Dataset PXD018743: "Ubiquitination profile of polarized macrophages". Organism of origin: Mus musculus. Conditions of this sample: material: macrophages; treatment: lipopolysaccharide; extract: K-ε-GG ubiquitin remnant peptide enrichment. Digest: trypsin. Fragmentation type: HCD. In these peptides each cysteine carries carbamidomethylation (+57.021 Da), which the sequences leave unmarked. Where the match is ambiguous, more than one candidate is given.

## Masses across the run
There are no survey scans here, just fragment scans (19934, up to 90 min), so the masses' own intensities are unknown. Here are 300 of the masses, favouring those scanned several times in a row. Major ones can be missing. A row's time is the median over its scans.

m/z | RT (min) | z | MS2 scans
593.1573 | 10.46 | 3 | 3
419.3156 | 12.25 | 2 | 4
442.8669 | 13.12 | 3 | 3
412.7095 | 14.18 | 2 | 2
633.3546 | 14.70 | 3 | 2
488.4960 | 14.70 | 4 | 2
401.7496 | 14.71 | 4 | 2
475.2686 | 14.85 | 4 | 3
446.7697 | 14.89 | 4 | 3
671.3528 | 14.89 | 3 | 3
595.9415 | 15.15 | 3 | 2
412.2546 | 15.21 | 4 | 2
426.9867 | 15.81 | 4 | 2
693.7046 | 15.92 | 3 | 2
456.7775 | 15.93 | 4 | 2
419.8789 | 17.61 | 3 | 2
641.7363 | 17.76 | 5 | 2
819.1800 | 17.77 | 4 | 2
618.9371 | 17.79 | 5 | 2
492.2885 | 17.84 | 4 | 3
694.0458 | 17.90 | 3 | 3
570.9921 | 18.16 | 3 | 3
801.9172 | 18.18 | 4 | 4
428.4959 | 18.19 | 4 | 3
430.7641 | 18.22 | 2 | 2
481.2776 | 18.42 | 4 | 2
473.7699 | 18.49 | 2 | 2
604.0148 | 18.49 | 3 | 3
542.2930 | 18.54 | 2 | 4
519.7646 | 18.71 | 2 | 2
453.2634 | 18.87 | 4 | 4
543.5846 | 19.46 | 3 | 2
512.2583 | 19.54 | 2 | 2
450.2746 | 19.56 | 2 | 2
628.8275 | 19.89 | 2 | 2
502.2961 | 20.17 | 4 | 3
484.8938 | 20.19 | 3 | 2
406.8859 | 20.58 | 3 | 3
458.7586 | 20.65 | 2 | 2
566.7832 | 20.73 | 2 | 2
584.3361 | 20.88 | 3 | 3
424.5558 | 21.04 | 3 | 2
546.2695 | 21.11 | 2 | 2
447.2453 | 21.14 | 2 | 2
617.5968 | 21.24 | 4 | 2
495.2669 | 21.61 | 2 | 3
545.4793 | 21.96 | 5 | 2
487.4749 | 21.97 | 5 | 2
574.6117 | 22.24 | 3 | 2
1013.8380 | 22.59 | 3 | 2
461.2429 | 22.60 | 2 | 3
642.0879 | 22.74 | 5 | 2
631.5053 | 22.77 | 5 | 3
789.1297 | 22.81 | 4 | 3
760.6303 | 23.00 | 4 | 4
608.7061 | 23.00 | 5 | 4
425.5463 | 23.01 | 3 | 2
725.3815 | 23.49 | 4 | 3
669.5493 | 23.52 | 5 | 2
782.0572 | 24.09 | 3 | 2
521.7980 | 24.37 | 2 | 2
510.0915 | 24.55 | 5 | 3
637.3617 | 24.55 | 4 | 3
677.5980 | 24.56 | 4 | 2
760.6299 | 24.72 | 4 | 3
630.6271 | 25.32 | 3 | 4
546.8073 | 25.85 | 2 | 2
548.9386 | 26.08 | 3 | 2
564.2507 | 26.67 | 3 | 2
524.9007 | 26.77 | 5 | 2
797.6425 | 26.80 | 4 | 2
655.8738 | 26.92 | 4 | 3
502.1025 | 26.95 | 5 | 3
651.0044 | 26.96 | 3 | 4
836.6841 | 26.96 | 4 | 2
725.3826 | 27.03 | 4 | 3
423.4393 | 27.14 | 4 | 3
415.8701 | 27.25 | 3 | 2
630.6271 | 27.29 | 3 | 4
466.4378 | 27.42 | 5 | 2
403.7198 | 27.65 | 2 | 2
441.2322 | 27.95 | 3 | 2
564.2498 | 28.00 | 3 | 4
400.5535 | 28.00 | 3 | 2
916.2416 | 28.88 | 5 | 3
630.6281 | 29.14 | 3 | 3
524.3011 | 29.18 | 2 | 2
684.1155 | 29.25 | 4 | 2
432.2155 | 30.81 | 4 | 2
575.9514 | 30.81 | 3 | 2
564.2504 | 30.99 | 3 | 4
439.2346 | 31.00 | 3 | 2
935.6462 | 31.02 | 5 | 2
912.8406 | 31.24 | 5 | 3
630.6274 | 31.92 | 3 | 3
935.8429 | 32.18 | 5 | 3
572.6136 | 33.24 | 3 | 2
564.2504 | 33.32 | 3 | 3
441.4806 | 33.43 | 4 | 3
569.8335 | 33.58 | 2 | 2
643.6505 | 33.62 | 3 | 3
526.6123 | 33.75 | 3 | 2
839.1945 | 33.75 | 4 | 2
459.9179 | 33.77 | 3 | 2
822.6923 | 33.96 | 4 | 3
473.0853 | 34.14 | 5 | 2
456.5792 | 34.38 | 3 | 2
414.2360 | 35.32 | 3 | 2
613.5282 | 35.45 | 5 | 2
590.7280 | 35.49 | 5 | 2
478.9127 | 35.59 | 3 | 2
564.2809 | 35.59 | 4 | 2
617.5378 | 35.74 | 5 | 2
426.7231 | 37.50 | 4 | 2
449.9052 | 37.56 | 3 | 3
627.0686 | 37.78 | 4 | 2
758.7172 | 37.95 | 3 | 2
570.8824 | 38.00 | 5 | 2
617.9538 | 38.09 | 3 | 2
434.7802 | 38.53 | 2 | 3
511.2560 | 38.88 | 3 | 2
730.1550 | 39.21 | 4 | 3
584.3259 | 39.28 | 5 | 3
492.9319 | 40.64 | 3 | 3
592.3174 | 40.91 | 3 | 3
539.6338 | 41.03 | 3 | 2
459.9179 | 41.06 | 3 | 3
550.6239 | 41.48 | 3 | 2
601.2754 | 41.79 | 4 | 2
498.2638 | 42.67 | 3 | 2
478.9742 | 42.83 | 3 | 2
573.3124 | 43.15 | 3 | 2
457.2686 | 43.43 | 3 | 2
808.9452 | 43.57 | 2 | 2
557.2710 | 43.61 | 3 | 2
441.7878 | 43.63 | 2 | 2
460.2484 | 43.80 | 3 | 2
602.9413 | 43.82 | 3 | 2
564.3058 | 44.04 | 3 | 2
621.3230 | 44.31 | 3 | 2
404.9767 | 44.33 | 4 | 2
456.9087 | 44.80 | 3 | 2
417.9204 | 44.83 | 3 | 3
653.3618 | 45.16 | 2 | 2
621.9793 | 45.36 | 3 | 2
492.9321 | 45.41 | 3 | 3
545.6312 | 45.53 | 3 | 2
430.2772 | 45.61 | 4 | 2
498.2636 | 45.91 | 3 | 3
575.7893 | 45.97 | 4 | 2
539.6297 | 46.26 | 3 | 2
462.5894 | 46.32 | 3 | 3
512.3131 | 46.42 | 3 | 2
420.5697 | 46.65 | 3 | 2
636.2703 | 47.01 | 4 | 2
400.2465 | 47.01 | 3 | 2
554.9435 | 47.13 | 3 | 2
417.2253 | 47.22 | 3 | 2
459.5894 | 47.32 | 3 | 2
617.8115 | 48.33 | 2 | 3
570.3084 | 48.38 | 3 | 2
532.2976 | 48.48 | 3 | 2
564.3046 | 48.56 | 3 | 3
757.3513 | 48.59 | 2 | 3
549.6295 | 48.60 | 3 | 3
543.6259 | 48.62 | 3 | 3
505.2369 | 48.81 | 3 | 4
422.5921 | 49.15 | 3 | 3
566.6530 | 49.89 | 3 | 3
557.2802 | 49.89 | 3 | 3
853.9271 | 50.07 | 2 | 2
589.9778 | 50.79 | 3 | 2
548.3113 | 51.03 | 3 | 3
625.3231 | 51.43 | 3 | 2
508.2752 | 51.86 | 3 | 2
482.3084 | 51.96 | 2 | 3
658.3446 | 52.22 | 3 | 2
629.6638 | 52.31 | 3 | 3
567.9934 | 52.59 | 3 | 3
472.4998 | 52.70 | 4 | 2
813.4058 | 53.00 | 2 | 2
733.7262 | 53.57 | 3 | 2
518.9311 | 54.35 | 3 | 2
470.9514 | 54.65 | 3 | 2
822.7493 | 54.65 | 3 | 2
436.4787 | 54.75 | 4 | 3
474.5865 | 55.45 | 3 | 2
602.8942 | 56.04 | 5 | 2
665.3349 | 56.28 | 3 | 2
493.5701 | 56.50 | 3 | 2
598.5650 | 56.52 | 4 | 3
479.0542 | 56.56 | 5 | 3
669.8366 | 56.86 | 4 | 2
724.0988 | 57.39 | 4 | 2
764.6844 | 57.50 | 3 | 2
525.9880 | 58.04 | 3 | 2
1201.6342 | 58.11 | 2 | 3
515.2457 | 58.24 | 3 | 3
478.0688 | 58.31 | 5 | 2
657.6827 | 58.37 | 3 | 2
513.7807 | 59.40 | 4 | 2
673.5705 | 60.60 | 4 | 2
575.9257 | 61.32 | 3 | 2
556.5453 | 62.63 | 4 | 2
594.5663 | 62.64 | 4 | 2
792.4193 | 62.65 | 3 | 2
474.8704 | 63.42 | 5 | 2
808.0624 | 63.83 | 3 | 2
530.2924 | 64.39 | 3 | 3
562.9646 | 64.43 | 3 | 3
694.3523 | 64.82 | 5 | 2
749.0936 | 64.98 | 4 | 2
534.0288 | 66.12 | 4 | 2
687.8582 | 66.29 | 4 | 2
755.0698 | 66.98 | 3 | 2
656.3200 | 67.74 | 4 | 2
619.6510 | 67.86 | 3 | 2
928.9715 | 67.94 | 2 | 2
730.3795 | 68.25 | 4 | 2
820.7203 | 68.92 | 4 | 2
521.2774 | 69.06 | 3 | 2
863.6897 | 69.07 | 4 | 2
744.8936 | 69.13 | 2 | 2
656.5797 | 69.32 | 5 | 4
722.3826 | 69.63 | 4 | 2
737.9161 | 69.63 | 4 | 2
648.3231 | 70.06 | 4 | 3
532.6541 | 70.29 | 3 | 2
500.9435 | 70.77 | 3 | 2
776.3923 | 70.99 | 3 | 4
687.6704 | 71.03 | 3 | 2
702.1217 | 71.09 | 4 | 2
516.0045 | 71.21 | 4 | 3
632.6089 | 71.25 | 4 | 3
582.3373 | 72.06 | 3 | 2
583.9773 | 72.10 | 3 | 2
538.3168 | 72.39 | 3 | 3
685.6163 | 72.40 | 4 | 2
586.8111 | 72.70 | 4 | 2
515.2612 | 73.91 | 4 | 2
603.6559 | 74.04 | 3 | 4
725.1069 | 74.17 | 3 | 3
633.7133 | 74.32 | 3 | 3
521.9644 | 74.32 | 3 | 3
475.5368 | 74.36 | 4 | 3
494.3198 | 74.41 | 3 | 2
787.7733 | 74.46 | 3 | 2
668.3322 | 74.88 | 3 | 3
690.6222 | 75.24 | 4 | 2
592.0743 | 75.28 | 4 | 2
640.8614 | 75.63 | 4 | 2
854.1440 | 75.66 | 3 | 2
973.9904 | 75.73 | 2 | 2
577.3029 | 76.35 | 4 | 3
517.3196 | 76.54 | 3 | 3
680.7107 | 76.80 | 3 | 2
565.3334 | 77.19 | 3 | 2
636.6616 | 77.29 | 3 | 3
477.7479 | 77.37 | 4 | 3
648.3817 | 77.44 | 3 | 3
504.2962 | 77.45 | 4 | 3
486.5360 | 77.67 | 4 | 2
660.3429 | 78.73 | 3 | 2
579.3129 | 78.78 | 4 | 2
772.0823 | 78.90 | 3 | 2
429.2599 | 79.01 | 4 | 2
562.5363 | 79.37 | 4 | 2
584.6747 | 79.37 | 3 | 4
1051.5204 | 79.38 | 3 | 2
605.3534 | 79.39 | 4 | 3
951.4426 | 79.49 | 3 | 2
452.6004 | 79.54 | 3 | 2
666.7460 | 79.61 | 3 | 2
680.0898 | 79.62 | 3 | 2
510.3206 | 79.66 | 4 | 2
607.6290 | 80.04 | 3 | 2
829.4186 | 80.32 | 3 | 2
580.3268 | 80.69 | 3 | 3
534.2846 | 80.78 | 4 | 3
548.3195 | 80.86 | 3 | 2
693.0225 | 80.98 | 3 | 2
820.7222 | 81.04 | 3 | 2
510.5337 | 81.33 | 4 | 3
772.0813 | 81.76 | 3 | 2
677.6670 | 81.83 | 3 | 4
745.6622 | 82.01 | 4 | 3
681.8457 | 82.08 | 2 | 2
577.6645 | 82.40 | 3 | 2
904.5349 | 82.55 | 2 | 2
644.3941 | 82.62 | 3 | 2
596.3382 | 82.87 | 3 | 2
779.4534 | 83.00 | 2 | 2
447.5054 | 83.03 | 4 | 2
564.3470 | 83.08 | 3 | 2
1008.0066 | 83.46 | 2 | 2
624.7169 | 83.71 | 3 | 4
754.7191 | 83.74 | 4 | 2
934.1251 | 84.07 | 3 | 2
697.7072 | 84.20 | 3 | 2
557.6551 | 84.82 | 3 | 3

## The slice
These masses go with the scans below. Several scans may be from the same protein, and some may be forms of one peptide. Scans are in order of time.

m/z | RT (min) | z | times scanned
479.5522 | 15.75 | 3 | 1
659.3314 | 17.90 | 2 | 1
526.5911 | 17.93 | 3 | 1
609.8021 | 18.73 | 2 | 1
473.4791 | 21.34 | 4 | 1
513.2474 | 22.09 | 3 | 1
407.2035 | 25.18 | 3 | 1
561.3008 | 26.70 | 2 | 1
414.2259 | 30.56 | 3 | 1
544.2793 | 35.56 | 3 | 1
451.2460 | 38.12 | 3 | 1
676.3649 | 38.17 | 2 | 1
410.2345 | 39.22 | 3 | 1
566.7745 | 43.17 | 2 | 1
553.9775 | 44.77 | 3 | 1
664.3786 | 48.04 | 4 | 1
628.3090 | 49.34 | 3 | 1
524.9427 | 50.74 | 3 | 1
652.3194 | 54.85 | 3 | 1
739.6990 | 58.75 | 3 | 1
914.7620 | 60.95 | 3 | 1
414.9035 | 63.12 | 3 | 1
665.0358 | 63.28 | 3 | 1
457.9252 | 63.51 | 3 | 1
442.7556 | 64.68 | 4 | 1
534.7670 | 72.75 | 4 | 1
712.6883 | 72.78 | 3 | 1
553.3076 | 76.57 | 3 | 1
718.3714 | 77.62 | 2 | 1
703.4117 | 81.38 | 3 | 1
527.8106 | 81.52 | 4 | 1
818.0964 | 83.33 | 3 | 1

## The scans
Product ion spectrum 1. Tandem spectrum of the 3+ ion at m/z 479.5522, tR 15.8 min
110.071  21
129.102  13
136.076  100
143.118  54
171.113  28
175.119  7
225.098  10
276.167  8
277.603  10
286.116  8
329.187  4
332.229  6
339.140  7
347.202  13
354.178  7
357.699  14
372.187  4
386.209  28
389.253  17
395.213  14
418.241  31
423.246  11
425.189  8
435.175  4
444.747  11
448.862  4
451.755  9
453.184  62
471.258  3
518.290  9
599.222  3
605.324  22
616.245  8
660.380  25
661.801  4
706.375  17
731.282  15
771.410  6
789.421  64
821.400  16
Assigned peaks:
y(2)	389.25
y(3)	518.29
y(4)	605.32
y(5)	706.38
y(6)	821.40
b(2)	225.10
b(3)	339.14
b(4)	453.18
b(5)	616.25
b(6)	731.28
y(1)-H2O	129.10
b(4)-H2O	435.18
b(5)-NH3	599.22
a(4)	425.19
int. EK[+114.0429]-H2O	354.18
int. EK[+114.0429]	372.19
immonium H	110.07
immonium Y	136.08
Interpretation: HSNNYDTSEK[+114.0429]K, fairly confident, 95%

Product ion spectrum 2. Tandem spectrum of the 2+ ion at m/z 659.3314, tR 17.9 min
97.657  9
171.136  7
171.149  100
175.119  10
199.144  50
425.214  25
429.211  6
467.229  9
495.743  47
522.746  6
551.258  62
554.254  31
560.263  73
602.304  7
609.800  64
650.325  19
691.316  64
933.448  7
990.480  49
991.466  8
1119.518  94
Assigned peaks:
y(1)	175.12
y(3)	425.21
y(4)	554.25
y(5)	691.32
y(6)	933.45
y(6)^2	467.23
y(7)	990.48
y(7)^2	495.74
y(8)	1119.52
y(8)^2	560.26
y(9)^2	609.80
b(2)	199.14
y(8)-H2O^2	551.26
a(2)	171.15
p-H2O^2	650.33
int. EGK[+114.0429]	429.21
Interpretation: VVEGK[+114.0429]HESYR, confident, 99%

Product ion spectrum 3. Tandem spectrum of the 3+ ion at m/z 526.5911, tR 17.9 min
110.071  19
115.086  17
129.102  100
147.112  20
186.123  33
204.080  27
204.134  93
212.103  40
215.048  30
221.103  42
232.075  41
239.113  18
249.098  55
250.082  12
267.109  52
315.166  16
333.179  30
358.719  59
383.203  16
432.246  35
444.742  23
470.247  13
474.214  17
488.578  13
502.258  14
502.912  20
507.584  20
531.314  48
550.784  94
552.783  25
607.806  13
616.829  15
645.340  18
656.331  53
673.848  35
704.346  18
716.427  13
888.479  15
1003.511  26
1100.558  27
Assigned peaks:
y(1)	147.11
y(2)	204.13
y(3)	333.18
y(4)	432.25
y(5)	531.31
y(7)	716.43
y(7)^2	358.72
y(9)	888.48
y(9)^2	444.74
y(10)	1003.51
y(10)^2	502.26
y(11)^2	552.78
y(12)^2	673.85
y(13)^3	502.91
b(2)	232.08
b(3)	474.21
y(1)-H2O	129.10
y(2)-H2O	186.12
y(3)-H2O	315.17
a(2)	204.08
Interpretation: ACK[+114.0429]TDGDGKVVEGK, confident, 99%

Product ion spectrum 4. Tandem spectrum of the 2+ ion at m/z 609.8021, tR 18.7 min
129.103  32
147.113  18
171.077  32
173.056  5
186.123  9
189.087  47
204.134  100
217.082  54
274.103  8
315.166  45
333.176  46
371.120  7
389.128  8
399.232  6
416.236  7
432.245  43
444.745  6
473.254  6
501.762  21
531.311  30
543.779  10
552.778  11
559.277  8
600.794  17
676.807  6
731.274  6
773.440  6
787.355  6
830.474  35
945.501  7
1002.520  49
Relative to scan 3, this peptide measures about 359.16 Da lighter. Shared peaks include that scan's y(1), y(2), y(3), y(4) and y(5).
Assigned peaks:
y(1)	147.11
y(2)	204.13
y(3)	333.18
y(4)	432.25
y(5)	531.31
y(6)	773.44
y(7)	830.47
y(8)	945.50
y(8)^2	473.25
y(9)	1002.52
y(9)^2	501.76
y(10)^2	559.28
b(2)	217.08
b(3)	274.10
b(4)	389.13
b(7)	787.36
y(1)-H2O	129.10
y(2)-H2O	186.12
y(3)-H2O	315.17
b(4)-H2O	371.12
a(2)	189.09
p-H2O^2	600.79
int. DG	173.06
int. GK[+114.0429]V	399.23
Interpretation: TDGDGK[+114.0429]VVEGK, confident, 99%

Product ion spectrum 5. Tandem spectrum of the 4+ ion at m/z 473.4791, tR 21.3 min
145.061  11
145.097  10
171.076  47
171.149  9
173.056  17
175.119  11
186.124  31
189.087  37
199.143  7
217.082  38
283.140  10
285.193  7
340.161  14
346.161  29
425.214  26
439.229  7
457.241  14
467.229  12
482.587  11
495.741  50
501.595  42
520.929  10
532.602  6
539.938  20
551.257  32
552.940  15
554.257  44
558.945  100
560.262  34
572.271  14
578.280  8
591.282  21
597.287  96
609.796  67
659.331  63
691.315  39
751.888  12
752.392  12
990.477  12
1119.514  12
Compared with scan 2, this peptide measures about 573.24 Da heavier. Shared peaks include that scan's y(4), y(5), y(6)^2, y(7), y(7)^2, y(8), y(8)^2 and y(9)^2.
Assigned peaks:
y(1)	175.12
y(3)	425.21
y(4)	554.26
y(5)	691.32
y(5)^2	346.16
y(6)^2	467.23
y(7)	990.48
y(7)^2	495.74
y(8)	1119.51
y(8)^2	560.26
y(9)^2	609.80
y(10)^2	659.33
y(11)^3	482.59
y(12)^2	751.89
y(12)^3	501.60
y(13)^3	539.94
y(14)^3	558.95
y(15)^3	597.29
b(2)	217.08
y(8)-H2O^2	551.26
a(2)	189.09
int. DG-CO	145.06
int. VV-CO	171.15
int. DG	173.06
int. GK	186.12
int. VV	199.14
int. GKV	285.19
y(12)^2+i	752.39
Interpretation: TDGDGKVVEGK[+114.0429]HESYR, confident, 99%

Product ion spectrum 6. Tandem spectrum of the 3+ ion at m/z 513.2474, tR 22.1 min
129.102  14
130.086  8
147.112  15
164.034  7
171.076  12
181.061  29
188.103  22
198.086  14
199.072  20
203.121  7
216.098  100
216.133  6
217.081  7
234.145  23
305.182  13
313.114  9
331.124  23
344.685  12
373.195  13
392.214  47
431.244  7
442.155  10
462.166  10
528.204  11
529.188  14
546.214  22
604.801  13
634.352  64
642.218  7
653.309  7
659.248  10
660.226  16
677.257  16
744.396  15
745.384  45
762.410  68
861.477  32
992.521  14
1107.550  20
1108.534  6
Assigned peaks:
y(1)	147.11
y(2)	234.15
y(3)	305.18
y(4)	392.21
y(5)	634.35
y(6)	762.41
y(7)	861.48
y(7)^2	431.24
y(8)	992.52
y(9)	1107.55
y(10)^2	604.80
b(2)	216.10
b(5)	546.21
b(6)	677.26
y(1)-H2O	129.10
y(1)-NH3	130.09
y(2)-H2O	216.13
y(6)-H2O	744.40
y(6)-NH3	745.38
y(6)-NH3^2	373.20
y(11)-NH3^2	653.31
b(2)-H2O	198.09
b(2)-NH3	199.07
b(3)-NH3	313.11
b(5)-H2O	528.20
b(5)-NH3	529.19
b(6)-H2O	659.25
b(6)-NH3	660.23
a(2)	188.10
int. TD	217.08
int. NTD	331.12
int. NTDM	462.17
Interpretation: SQNTDMVQK[+114.0429]SASK, confident, 99%

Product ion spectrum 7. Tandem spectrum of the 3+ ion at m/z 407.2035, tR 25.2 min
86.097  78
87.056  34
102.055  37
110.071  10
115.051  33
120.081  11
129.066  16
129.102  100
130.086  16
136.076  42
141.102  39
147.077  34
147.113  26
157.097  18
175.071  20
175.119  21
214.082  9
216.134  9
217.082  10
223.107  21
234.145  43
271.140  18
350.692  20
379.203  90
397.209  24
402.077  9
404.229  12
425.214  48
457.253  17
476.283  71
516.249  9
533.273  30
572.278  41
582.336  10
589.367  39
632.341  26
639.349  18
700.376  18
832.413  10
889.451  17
Assigned peaks:
y(1)	147.11
y(2)	234.15
y(3)	397.21
y(4)	639.35
y(6)	889.45
b(2)	175.07
y(1)-H2O	129.10
y(1)-NH3	130.09
y(2)-H2O	216.13
y(3)-H2O	379.20
b(3)-H2O	214.08
a(2)	147.08
immonium Y	136.08
Interpretation: SSGVSYK[+114.0429]YSK, fairly confident, 95%

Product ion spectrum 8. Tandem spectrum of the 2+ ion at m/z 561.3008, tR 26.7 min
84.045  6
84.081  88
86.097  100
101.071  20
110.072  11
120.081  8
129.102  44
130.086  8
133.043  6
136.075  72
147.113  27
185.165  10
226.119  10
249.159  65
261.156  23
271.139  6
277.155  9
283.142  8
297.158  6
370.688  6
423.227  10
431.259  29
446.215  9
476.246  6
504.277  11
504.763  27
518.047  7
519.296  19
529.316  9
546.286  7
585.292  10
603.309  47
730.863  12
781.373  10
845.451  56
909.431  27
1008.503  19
Assigned peaks:
y(1)	147.11
y(2)	261.16
y(4)	431.26
y(5)	546.29
y(6)	603.31
y(7)	845.45
y(7)^2	423.23
y(8)	1008.50
y(8)^2	504.76
b(2)	277.16
b(3)	519.30
y(1)-H2O	129.10
y(1)-NH3	130.09
y(6)-H2O	585.29
a(2)	249.16
immonium K-NH3	84.08
immonium L/I	86.10
immonium Y	136.08
Interpretation: LYK[+114.0429]GDGLNK, confident, 99%

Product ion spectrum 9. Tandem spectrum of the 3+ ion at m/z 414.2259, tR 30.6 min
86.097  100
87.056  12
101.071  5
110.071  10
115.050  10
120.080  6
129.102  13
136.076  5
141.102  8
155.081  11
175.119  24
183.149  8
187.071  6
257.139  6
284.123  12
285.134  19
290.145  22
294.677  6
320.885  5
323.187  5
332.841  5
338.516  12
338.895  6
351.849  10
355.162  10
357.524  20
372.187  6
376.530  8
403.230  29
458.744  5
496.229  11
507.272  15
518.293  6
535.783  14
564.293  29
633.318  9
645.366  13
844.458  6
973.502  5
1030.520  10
Assigned peaks:
y(1)	175.12
y(2)	290.15
y(3)	403.23
y(4)	645.37
y(4)^2	323.19
y(6)	844.46
y(7)	973.50
y(8)	1030.52
y(9)^2	564.29
y(9)^3	376.53
a(2)	183.15
int. PG	155.08
int. GE	187.07
int. PGE	284.12
int. PGEA	355.16
immonium L/I	86.10
immonium Q	101.07
Interpretation: LPGEAQK[+114.0429]IDR, confident, 99%

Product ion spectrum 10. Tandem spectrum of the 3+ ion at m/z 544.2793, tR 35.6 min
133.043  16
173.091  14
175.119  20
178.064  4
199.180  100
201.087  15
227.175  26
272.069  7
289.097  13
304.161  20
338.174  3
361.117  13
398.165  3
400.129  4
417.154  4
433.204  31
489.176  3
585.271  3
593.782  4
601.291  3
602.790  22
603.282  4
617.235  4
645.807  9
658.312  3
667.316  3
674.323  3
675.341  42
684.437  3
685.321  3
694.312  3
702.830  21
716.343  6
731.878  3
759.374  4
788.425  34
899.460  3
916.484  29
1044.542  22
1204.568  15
Assigned peaks:
y(1)	175.12
y(2)	304.16
y(3)	433.20
y(4)	675.34
y(4)^2	338.17
y(5)	788.43
y(6)	916.48
y(7)	1044.54
y(8)	1204.57
y(8)^2	602.79
y(9)^2	667.32
y(10)^2	702.83
y(11)^2	759.37
b(2)	227.18
y(4)-NH3	658.31
y(6)-NH3	899.46
y(8)-H2O^2	593.78
y(10)-NH3^2	694.31
a(2)	199.18
int. AE-CO	173.09
int. AE	201.09
int. CQ	289.10
int. AEC	361.12
int. CQQ	417.15
int. AECQ	489.18
immonium C(cam)	133.04
Interpretation: LIAECQQLK[+114.0429]EER, confident, 99%

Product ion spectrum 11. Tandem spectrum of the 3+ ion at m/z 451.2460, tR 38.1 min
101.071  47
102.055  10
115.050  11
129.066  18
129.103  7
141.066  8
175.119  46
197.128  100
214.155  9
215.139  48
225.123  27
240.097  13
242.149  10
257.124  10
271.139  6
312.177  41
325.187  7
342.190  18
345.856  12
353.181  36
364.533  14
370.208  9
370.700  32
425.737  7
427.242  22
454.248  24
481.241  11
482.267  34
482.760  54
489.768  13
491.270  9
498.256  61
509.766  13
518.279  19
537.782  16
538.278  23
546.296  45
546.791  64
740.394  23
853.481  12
Assigned peaks:
y(1)	175.12
y(2)	312.18
y(3)	498.26
y(4)	740.39
y(4)^2	370.70
y(5)	853.48
y(5)^2	427.24
y(6)^2	491.27
y(6)-NH3^2	482.76
y(7)-NH3^2	546.79
b(2)-H2O	225.12
b(3)-H2O	353.18
b(4)-H2O	481.24
a(1)	102.06
a(2)	215.14
int. LQ-CO	214.16
int. LQ	242.15
int. QQ	257.12
int. LQQ	370.21
immonium Q	101.07
Interpretation: ELQQIK[+114.0429]WHR, confident, 99%

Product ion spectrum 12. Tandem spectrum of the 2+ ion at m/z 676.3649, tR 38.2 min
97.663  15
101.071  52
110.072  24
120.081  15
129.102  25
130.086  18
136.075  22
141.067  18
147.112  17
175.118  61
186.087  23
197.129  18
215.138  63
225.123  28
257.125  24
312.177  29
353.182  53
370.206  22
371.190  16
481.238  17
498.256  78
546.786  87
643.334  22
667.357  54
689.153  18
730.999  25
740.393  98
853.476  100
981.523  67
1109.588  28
Same neutral mass as scan 11, in a different charge state and at about the same time. Shared peaks include scan 11's y(1), y(2), y(3), y(4) and y(5).
Assigned peaks:
y(1)	175.12
y(2)	312.18
y(3)	498.26
y(4)	740.39
y(5)	853.48
y(7)	1109.59
b(3)	371.19
y(7)-NH3^2	546.79
b(2)-H2O	225.12
b(3)-H2O	353.18
b(4)-H2O	481.24
a(2)	215.14
p-H2O^2	667.36
int. QQ	257.13
int. LQQ	370.21
immonium Q	101.07
immonium H	110.07
Interpretation: ELQQIK[+114.0429]WHR, confident, 99%

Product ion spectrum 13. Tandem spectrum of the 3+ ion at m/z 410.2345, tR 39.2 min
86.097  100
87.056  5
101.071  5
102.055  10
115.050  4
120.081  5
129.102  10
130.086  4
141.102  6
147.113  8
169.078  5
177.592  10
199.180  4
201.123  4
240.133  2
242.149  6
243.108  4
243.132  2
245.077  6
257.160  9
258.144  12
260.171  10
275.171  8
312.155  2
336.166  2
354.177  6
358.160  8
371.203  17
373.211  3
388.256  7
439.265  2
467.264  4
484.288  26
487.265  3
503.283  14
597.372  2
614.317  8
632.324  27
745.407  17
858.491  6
Assigned peaks:
y(1)	147.11
y(2)	275.17
y(3)	388.26
y(4)	503.28
y(5)	632.32
y(6)	745.41
y(6)^2	373.21
y(7)	858.49
b(2)	371.20
b(3)	484.29
b(4)	597.37
y(1)-H2O	129.10
y(1)-NH3	130.09
y(2)-H2O	257.16
y(2)-NH3	258.14
y(5)-H2O	614.32
b(2)-NH3	354.18
b(2)-NH3^2	177.59
b(3)-NH3	467.26
int. QL	242.15
int. LE	243.13
int. ED	245.08
int. LED	358.16
immonium L/I	86.10
immonium Q	101.07
immonium E	102.06
Interpretation: K[+114.0429]QLLEDIQK, confident, 99%

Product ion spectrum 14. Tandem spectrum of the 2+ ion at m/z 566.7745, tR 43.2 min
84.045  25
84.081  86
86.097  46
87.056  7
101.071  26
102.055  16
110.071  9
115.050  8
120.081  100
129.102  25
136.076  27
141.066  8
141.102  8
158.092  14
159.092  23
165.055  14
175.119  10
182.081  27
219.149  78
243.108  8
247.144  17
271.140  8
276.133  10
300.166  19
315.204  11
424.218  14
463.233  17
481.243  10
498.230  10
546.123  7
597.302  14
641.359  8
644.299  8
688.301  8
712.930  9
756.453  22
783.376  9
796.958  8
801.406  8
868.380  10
Assigned peaks:
y(1)	182.08
y(2)	424.22
y(3)	481.24
y(4)	644.30
b(2)	247.14
y(3)-H2O	463.23
a(2)	219.15
immonium Q-NH3	84.05
immonium N	87.06
immonium Q	101.07
immonium F	120.08
immonium Y	136.08
Interpretation: VFQNYGK[+114.0429]Y, fairly confident, 85%

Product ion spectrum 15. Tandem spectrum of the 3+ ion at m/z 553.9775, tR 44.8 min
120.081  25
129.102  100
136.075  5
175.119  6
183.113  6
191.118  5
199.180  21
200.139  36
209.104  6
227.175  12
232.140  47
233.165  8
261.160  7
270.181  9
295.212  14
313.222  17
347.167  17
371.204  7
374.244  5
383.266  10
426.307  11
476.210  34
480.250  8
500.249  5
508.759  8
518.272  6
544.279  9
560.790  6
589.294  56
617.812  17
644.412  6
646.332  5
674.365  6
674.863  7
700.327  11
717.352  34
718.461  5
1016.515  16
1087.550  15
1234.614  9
Assigned peaks: -
Interpretation: unassigned

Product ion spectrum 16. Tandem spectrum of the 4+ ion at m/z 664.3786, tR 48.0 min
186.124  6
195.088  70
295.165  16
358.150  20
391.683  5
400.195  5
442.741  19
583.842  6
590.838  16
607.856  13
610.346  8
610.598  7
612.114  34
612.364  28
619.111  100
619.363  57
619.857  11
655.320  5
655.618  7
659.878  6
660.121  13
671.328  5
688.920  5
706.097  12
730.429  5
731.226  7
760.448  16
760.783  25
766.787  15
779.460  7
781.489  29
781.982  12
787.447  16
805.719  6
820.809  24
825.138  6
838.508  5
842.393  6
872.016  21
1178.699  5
Assigned peaks: -
Interpretation: no reliable match

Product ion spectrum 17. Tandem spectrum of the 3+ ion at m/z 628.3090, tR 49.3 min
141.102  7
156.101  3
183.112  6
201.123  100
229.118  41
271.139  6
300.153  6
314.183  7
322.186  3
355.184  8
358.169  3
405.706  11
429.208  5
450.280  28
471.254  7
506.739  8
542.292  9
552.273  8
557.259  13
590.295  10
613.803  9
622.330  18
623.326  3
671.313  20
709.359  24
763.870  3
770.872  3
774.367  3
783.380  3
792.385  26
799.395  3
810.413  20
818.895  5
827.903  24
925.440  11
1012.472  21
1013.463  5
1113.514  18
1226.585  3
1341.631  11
Assigned peaks:
y(3)	450.28
y(5)	622.33
y(6)	709.36
y(6)^2	355.18
y(7)	810.41
y(7)^2	405.71
y(8)	925.44
y(9)	1012.47
y(9)^2	506.74
y(10)	1113.51
y(10)^2	557.26
y(11)	1226.59
y(11)^2	613.80
y(12)	1341.63
y(12)^2	671.31
y(13)^2	792.39
y(14)^2	827.90
y(14)^3	552.27
b(2)	229.12
b(3)	300.15
b(4)	542.29
y(13)-H2O^2	783.38
y(14)-H2O^2	818.90
a(2)	201.12
int. AK[+114.0429]	314.18
int. K[+114.0429]D	358.17
int. AK[+114.0429]D	429.21
int. K[+114.0429]DI	471.25
Interpretation: DLAK[+114.0429]DITSDTSGDFRK, confident, 99%

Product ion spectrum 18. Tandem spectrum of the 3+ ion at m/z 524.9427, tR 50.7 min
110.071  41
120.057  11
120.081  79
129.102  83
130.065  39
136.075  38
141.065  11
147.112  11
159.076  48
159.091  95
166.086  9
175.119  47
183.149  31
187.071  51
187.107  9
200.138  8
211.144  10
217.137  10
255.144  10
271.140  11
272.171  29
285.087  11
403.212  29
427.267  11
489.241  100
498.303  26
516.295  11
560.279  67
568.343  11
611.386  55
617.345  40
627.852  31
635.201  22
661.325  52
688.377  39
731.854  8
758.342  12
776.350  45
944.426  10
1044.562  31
Assigned peaks:
y(1)	175.12
y(4)	489.24
y(5)	560.28
y(6)	661.33
y(7)	776.35
b(3)	427.27
b(4)	498.30
b(5)	611.39
y(7)-H2O	758.34
y(8)-H2O	944.43
immonium W	159.09
Interpretation: AK[+114.0429]LAIWDTAGQER, confident, 99%

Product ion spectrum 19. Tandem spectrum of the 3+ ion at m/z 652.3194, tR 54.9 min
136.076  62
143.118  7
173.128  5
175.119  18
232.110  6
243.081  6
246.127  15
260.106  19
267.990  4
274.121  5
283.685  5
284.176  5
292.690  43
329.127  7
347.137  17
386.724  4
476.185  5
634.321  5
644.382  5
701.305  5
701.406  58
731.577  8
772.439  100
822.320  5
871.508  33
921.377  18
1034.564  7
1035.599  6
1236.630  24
Assigned peaks:
y(1)	175.12
y(4)	644.38
y(5)	701.41
y(6)	772.44
y(6)^2	386.72
y(7)	871.51
y(8)	1034.56
y(10)	1236.63
b(2)	260.11
b(3)	347.14
b(8)	921.38
b(3)-H2O	329.13
b(6)-H2O	701.31
a(2)	232.11
int. CI-CO	246.13
int. CI	274.12
immonium Y	136.08
Interpretation: VCSVCISDYVAGNK[+114.0429]LR, confident, 99%

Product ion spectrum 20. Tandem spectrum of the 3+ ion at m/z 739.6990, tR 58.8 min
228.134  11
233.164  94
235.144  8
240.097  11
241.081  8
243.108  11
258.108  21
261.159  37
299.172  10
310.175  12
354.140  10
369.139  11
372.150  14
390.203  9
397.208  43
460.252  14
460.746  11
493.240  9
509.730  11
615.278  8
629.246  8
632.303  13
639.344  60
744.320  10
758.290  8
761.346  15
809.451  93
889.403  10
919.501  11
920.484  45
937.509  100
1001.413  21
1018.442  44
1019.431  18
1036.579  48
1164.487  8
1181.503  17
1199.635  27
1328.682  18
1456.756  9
Assigned peaks:
y(2)	310.18
y(3)	397.21
y(4)	639.34
y(6)	809.45
y(7)	937.51
y(8)	1036.58
y(9)	1199.64
y(10)	1328.68
b(2)	261.16
b(3)	390.20
b(5)	632.30
b(6)	761.35
b(7)	889.40
b(8)	1018.44
b(9)	1181.50
y(7)-H2O	919.50
y(7)-NH3	920.48
y(7)-H2O^2	460.25
y(7)-NH3^2	460.75
b(5)-NH3	615.28
b(6)-NH3	744.32
b(8)-NH3	1001.41
b(9)-NH3	1164.49
a(2)	233.16
int. VQ	228.13
int. QE-H2O	240.10
int. NQ	243.11
int. QE	258.11
int. VQA	299.17
int. ENQ-H2O	354.14
int. ENQ	372.15
int. K[+114.0429]SY	493.24
Interpretation: FLENQEQEYVQAVK[+114.0429]SYK, confident, 99%

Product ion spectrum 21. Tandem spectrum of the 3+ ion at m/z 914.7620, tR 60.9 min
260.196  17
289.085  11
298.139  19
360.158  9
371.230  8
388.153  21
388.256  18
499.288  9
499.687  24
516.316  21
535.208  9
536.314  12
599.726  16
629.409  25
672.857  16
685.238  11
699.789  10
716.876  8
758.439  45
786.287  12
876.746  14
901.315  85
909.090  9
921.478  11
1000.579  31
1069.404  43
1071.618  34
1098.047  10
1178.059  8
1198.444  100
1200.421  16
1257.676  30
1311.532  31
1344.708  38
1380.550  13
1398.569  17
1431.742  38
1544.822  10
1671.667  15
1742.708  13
Assigned peaks:
y(2)	260.20
y(3)	388.26
y(4)	516.32
y(6)	758.44
y(7)	1000.58
y(8)	1071.62
y(8)^2	536.31
y(10)	1257.68
y(11)	1344.71
y(11)^2	672.86
y(12)	1431.74
y(13)	1544.82
y(16)^2	921.48
y(19)^2	1098.05
y(20)^2	1178.06
b(2)	289.09
b(3)	388.15
b(5)	685.24
b(6)	786.29
b(7)	901.32
b(8)^2	499.69
b(9)	1069.40
b(9)^2	535.21
b(10)	1198.44
b(10)^2	599.73
b(11)	1311.53
b(12)	1398.57
b(12)^2	699.79
b(15)	1671.67
b(16)	1742.71
y(3)-NH3	371.23
y(4)-NH3	499.29
b(12)-H2O	1380.55
a(3)	360.16
p-NH3^3	909.09
int. PAE	298.14
Interpretation: [+42.0106]-MDVCHTDPAELSSGEAK[+114.0429]ELQQIK, confident, 99%

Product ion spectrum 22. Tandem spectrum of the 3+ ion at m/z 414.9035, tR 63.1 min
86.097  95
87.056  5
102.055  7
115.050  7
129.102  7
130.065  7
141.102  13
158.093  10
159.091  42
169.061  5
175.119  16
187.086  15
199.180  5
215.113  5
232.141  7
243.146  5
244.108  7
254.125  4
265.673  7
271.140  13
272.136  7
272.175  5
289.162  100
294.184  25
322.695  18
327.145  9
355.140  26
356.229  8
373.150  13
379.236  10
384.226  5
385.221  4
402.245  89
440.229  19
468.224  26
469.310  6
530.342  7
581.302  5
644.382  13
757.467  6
Assigned peaks:
y(1)	175.12
y(2)	232.14
y(3)	289.16
y(4)	402.25
y(5)	644.38
y(5)^2	322.70
y(6)	757.47
y(6)^2	379.24
b(3)	373.15
y(1)-NH3	158.09
y(2)-NH3	215.11
y(3)-NH3	272.14
y(4)-NH3	385.22
b(2)-H2O	169.06
b(3)-H2O	355.14
b(4)-H2O	468.22
b(5)-H2O	581.30
a(1)	102.06
int. GG-CO	87.06
int. GG	115.05
int. GW	244.11
int. LK[+114.0429]	356.23
int. LLK[+114.0429]	469.31
immonium L/I	86.10
immonium W	159.09
Interpretation: EGWLLK[+114.0429]LGGR, confident, 99%

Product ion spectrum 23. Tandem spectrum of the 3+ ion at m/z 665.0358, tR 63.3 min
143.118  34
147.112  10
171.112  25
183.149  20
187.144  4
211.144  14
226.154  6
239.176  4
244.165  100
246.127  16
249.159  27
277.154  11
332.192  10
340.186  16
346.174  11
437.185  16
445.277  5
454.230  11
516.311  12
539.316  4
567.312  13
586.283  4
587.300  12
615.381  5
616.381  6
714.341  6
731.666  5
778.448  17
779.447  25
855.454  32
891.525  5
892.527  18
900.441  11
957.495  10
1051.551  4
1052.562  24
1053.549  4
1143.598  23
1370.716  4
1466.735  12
Assigned peaks:
y(1)	147.11
y(2)	244.17
y(5)	587.30
y(7)	957.50
y(9)	1143.60
y(11)	1370.72
y(14)^2	855.45
b(2)	171.11
y(2)-H2O	226.15
a(2)	143.12
int. IP-CO	183.15
int. IP	211.14
int. PLE	340.19
int. PLEN	454.23
int. PLENL	567.31
int. K[+114.0429]VED	586.28
Interpretation: GIIPLENLSVQK[+114.0429]VEDPK, confident, 99%
Further peaks fit a co-eluting peptide: LYCIYVAIGQK, 2+, precursor 664.36. Ions: b(2) 277.15, y(3) 332.19, b(3) 437.19, y(4) 445.28, y(5) 516.31, y(6) 615.38, y(7) 778.45, y(8) 891.53, y(9) 1051.55

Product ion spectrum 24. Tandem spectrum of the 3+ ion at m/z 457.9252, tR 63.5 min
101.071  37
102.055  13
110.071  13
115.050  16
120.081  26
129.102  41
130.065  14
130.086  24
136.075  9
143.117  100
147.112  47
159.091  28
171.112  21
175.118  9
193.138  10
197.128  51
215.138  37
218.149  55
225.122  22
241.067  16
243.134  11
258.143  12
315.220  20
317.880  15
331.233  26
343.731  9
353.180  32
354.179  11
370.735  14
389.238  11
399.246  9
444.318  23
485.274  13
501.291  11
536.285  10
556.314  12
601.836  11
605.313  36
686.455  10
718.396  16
Assigned peaks:
y(1)	147.11
y(2)	218.15
y(3)	331.23
y(4)	444.32
y(5)	686.46
y(5)^2	343.73
y(7)^2	501.29
b(2)	243.13
y(1)-H2O	129.10
y(1)-NH3	130.09
y(6)-H2O^2	399.25
y(8)-H2O^2	556.31
b(2)-H2O	225.12
b(3)-H2O	353.18
a(1)	102.06
a(2)	215.14
int. EK[+114.0429]L	485.27
immonium Q	101.07
immonium W	159.09
Interpretation: ELQWEK[+114.0429]LIAK, confident, 99%

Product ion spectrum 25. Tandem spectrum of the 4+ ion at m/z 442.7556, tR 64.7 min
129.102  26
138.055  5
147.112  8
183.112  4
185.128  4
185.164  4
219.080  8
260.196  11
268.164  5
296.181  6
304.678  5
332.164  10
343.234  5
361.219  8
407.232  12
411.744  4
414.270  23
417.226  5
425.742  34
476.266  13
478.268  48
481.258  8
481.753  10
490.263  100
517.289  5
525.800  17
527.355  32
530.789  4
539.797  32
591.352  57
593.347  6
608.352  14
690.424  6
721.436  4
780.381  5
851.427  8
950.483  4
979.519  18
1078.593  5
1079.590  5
Assigned peaks:
y(1)	147.11
y(2)	260.20
y(3)	407.23
y(4)	478.27
y(5)	591.35
y(5)^2	296.18
y(6)	690.42
b(4)	414.27
b(6)	608.35
b(6)^2	304.68
b(7)	721.44
b(7)^2	361.22
b(8)^2	425.74
b(9)	979.52
b(9)^2	490.26
b(10)	1078.59
b(10)^2	539.80
y(1)-H2O	129.10
y(3)-CH4SO	343.23
y(5)-CH4SO	527.36
b(2)-NH3	183.11
b(8)-NH3^2	417.23
b(9)-H2O^2	481.26
b(9)-NH3^2	481.75
b(10)-H2O^2	530.79
int. AL	185.13
int. AM[+15.9949]	219.08
int. LAM[+15.9949]	332.16
b(10)+i	1079.59
Interpretation: KALTGHLEEVVLAM[+15.9949]LK, confident, 99%

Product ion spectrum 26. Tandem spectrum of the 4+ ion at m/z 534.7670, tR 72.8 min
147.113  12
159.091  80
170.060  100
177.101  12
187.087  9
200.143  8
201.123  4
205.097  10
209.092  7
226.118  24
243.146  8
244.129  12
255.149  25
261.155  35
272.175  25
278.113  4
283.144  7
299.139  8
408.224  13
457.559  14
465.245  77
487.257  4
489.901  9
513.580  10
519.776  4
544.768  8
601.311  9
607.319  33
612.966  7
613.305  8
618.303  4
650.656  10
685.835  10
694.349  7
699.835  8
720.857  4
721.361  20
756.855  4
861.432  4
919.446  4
Assigned peaks:
y(1)	147.11
y(2)	261.16
y(3)	408.22
y(4)	465.25
y(6)	607.32
y(7)	721.36
y(14)^2	861.43
y(15)^3	612.97
y(16)^3	650.66
y(2)-H2O	243.15
y(2)-NH3	244.13
b(9)-NH3^2	618.30
b(10)-NH3^2	699.84
b(11)-NH3^2	756.86
a(2)	272.18
int. GF-CO	177.10
int. GF	205.10
int. YN	278.11
immonium W	159.09
y(15)^3+i	613.31
Interpretation: WLDGFRKWYYNAAGFNK, confident, 99%

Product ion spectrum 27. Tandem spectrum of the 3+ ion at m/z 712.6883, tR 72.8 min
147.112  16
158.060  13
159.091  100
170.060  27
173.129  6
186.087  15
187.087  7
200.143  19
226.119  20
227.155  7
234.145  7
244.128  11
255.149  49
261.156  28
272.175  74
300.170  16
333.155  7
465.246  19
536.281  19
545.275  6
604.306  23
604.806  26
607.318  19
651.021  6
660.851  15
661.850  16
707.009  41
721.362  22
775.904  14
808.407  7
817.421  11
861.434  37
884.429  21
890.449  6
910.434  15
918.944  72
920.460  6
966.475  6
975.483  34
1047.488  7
Same neutral mass as scan 26, in a different charge state and at about the same time. Recurring here: that scan's y(1), y(2), y(4), y(6), y(7) and y(14)^2.
Assigned peaks:
y(1)	147.11
y(2)	261.16
y(4)	465.25
y(5)	536.28
y(6)	607.32
y(7)	721.36
y(8)	884.43
y(9)	1047.49
y(14)^2	861.43
y(15)^2	918.94
y(16)^2	975.48
b(2)	300.17
y(2)-NH3	244.13
y(15)-NH3^2	910.43
y(16)-H2O^2	966.48
a(2)	272.18
p-NH3^3	707.01
int. NA	186.09
immonium W	159.09
Interpretation: WLDGFRKWYYNAAGFNK, confident, 99%

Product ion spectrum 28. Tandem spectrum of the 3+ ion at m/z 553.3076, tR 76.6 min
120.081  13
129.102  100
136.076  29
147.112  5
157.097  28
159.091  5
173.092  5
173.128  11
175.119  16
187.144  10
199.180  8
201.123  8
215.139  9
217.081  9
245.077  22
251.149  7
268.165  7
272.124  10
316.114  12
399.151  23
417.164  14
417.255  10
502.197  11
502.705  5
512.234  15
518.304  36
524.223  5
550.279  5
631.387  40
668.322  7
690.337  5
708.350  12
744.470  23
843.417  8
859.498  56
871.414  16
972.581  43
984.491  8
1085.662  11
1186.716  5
Assigned peaks:
y(1)	175.12
y(2)	417.26
y(3)	518.30
y(4)	631.39
y(5)	744.47
y(6)	859.50
y(7)	972.58
y(8)	1085.66
y(9)	1186.72
b(2)	157.10
b(3)	272.12
b(7)-H2O	668.32
a(2)	129.10
int. AT	173.09
int. TI-CO	187.14
int. TI	215.14
int. DE-CO	217.08
int. DE	245.08
int. DEA	316.11
int. DEAT	417.16
Interpretation: GVDEATIIDILTK[+114.0429]R, confident, 99%

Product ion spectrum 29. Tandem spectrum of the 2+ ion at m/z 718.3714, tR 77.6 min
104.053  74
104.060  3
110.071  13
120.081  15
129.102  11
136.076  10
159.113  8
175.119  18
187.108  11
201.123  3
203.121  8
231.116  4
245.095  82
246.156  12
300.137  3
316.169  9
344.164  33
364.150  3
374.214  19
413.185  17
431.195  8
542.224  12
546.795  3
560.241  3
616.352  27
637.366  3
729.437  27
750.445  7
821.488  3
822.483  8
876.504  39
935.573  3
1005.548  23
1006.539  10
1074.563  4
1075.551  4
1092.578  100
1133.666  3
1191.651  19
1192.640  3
Assigned peaks:
y(1)	175.12
y(2)	246.16
y(3)	374.21
y(4)	616.35
y(5)	729.44
y(6)	876.50
y(7)	1005.55
y(8)	1092.58
y(8)^2	546.80
y(9)	1191.65
b(2)	245.10
b(3)	344.16
b(4)	431.20
b(5)	560.24
y(8)-H2O	1074.56
y(8)-NH3	1075.55
b(4)-H2O	413.19
b(5)-H2O	542.22
a(3)	316.17
int. VS-CO	159.11
int. VS	187.11
int. MV-CO	203.12
int. MV	231.12
int. SEF	364.15
immonium M	104.05
immonium F	120.08
Interpretation: [+42.0106]-AMVSEFLK[+114.0429]QAR, confident, 99%

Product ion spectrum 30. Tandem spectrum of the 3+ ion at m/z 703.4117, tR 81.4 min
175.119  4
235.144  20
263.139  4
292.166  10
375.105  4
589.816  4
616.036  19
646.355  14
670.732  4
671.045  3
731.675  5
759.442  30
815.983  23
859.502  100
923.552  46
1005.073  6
Assigned peaks:
y(1)	175.12
y(10)^2	589.82
y(11)^2	646.36
y(13)^2	759.44
y(14)^2	815.98
y(15)^2	859.50
y(16)^2	923.55
y(16)^3	616.04
y(17)^2	1005.07
b(2)	263.14
a(2)	235.14
int. YK	292.17
Interpretation: VYKSLLLLAYLIRNGSER, fairly confident, 90%

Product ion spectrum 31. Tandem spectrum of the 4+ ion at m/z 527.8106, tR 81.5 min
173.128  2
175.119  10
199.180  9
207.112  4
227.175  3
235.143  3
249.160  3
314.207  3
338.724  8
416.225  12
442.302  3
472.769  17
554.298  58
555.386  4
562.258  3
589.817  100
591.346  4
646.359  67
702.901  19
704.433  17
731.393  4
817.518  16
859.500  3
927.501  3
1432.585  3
Same neutral mass as scan 30, in a different charge state and at about the same time. Shared peaks include that scan's y(1), y(10)^2, y(11)^2 and y(15)^2.
Assigned peaks:
y(1)	175.12
y(5)	562.26
y(7)^2	416.23
y(8)^2	472.77
y(9)^2	554.30
y(10)^2	589.82
y(11)^2	646.36
y(12)^2	702.90
y(15)^2	859.50
b(5)	591.35
b(6)	704.43
b(7)	817.52
y(8)-NH3	927.50
a(2)	235.14
int. LL-CO	199.18
int. LL	227.18
int. SLL	314.21
int. KSLL	442.30
Interpretation: VYKSLLLLAYLIRNGSER, confident, 99%

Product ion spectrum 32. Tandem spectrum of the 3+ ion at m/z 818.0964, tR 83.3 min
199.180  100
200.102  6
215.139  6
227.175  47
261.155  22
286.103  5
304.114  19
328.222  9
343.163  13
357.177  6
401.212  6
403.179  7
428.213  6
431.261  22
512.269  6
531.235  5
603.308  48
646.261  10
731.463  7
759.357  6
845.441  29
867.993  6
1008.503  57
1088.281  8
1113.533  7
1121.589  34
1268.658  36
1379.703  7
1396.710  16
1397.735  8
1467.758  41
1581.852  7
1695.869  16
Against scan 8, the neutral mass is about 1330.68 Da heavier. Shared peaks include scan 8's y(2), y(4), y(6), y(7) and y(8).
Assigned peaks:
y(2)	261.16
y(4)	431.26
y(6)	603.31
y(7)	845.44
y(8)	1008.50
y(9)	1121.59
y(10)	1268.66
y(11)	1396.71
y(12)	1467.76
y(14)	1695.87
b(2)	227.18
b(3)	328.22
y(11)-NH3	1379.70
b(5)-H2O	512.27
a(2)	199.18
int. AQ	200.10
int. LT	215.14
int. TSD-H2O	286.10
int. TSD	304.11
int. QDI	357.18
int. TSDV	403.18
int. QDIA	428.21
Interpretation: LLTSDVQDIAQFLYK[+114.0429]GDGLNK, confident, 99%

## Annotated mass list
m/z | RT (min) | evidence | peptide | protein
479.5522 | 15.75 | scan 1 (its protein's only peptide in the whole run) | HSNNYDTSEK[+114.0429]K | Inpp5k (rests on one peptide)
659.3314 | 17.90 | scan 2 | VVEGK[+114.0429]HESYR | Cyth4
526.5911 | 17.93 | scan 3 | ACK[+114.0429]TDGDGKVVEGK | Cyth4
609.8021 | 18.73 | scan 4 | TDGDGK[+114.0429]VVEGK | Cyth4
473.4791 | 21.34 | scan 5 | TDGDGKVVEGK[+114.0429]HESYR | Cyth4
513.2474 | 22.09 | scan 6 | SQNTDMVQK[+114.0429]SASK | Clint1
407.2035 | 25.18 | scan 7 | SSGVSYK[+114.0429]YSK | Igf2r
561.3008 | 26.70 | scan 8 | LYK[+114.0429]GDGLNK | Cyth4
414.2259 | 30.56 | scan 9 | LPGEAQK[+114.0429]IDR | Cyth4 (or a close relative)
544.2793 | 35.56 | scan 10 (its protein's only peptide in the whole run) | LIAECQQLK[+114.0429]EER | Sik3 (rests on one peptide)
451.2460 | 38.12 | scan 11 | ELQQIK[+114.0429]WHR | Cyth4
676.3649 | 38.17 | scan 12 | ELQQIK[+114.0429]WHR | Cyth4
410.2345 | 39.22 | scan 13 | K[+114.0429]QLLEDIQK | Cyth4
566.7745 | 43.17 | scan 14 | VFQNYGK[+114.0429]Y | Anxa1
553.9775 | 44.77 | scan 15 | unknown | -
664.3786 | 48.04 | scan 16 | unknown | -
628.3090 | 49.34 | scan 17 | DLAK[+114.0429]DITSDTSGDFRK | Anxa1
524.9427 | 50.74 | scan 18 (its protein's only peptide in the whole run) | AK[+114.0429]LAIWDTAGQER | Rab18 (rests on one peptide)
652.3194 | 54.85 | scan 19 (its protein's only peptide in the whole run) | VCSVCISDYVAGNK[+114.0429]LR | Rnf6 (rests on one peptide)
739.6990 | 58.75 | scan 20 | FLENQEQEYVQAVK[+114.0429]SYK | Anxa1
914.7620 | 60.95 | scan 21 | [+42.0106]-MDVCHTDPAELSSGEAK[+114.0429]ELQQIK | Cyth4
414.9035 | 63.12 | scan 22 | EGWLLK[+114.0429]LGGR | Cyth4 (or a close relative)
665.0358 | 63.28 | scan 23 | GIIPLENLSVQK[+114.0429]VEDPK | Cyth4
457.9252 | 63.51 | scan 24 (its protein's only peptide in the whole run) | ELQWEK[+114.0429]LIAK | Focad (rests on one peptide)
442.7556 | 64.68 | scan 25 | KALTGHLEEVVLAM[+15.9949]LK | Anxa1
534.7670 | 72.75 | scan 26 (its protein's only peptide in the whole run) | WLDGFRKWYYNAAGFNK | Uqcrb (rests on one peptide)
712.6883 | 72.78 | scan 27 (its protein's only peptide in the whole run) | WLDGFRKWYYNAAGFNK | Uqcrb (rests on one peptide)
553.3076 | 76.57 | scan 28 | GVDEATIIDILTK[+114.0429]R | Anxa1
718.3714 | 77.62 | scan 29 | [+42.0106]-AMVSEFLK[+114.0429]QAR | Anxa1
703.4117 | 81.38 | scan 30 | VYKSLLLLAYLIRNGSER | Clint1
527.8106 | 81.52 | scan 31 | VYKSLLLLAYLIRNGSER | Clint1
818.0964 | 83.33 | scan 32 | LLTSDVQDIAQFLYK[+114.0429]GDGLNK | Cyth4

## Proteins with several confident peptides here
- Scans 2, 3, 4, 5, 8, 9, 11, 12, 13, 21, 22, 23 and 32: 12 peptides of Cytohesin-4 (Cyth4, Q80YW0). These scans cover residues 1-35, 88-108, 153-162, 263-272, 301-317 and 336-354 of its 393 residues. 2 of the peptides could also come from a close relative.
- Scans 6, 30 and 31: 2 peptides of Clathrin interactor 1 (Clint1, Q99KN9). These scans cover residues 87-104 and 465-477 of its 631 residues.
- Scans 14, 17, 20, 25, 28 and 29: 6 peptides of Annexin A1 (Anxa1, P10107). These scans cover residues 2-29, 59-72, 98-113, 163-178 and 236-243 of its 346 residues.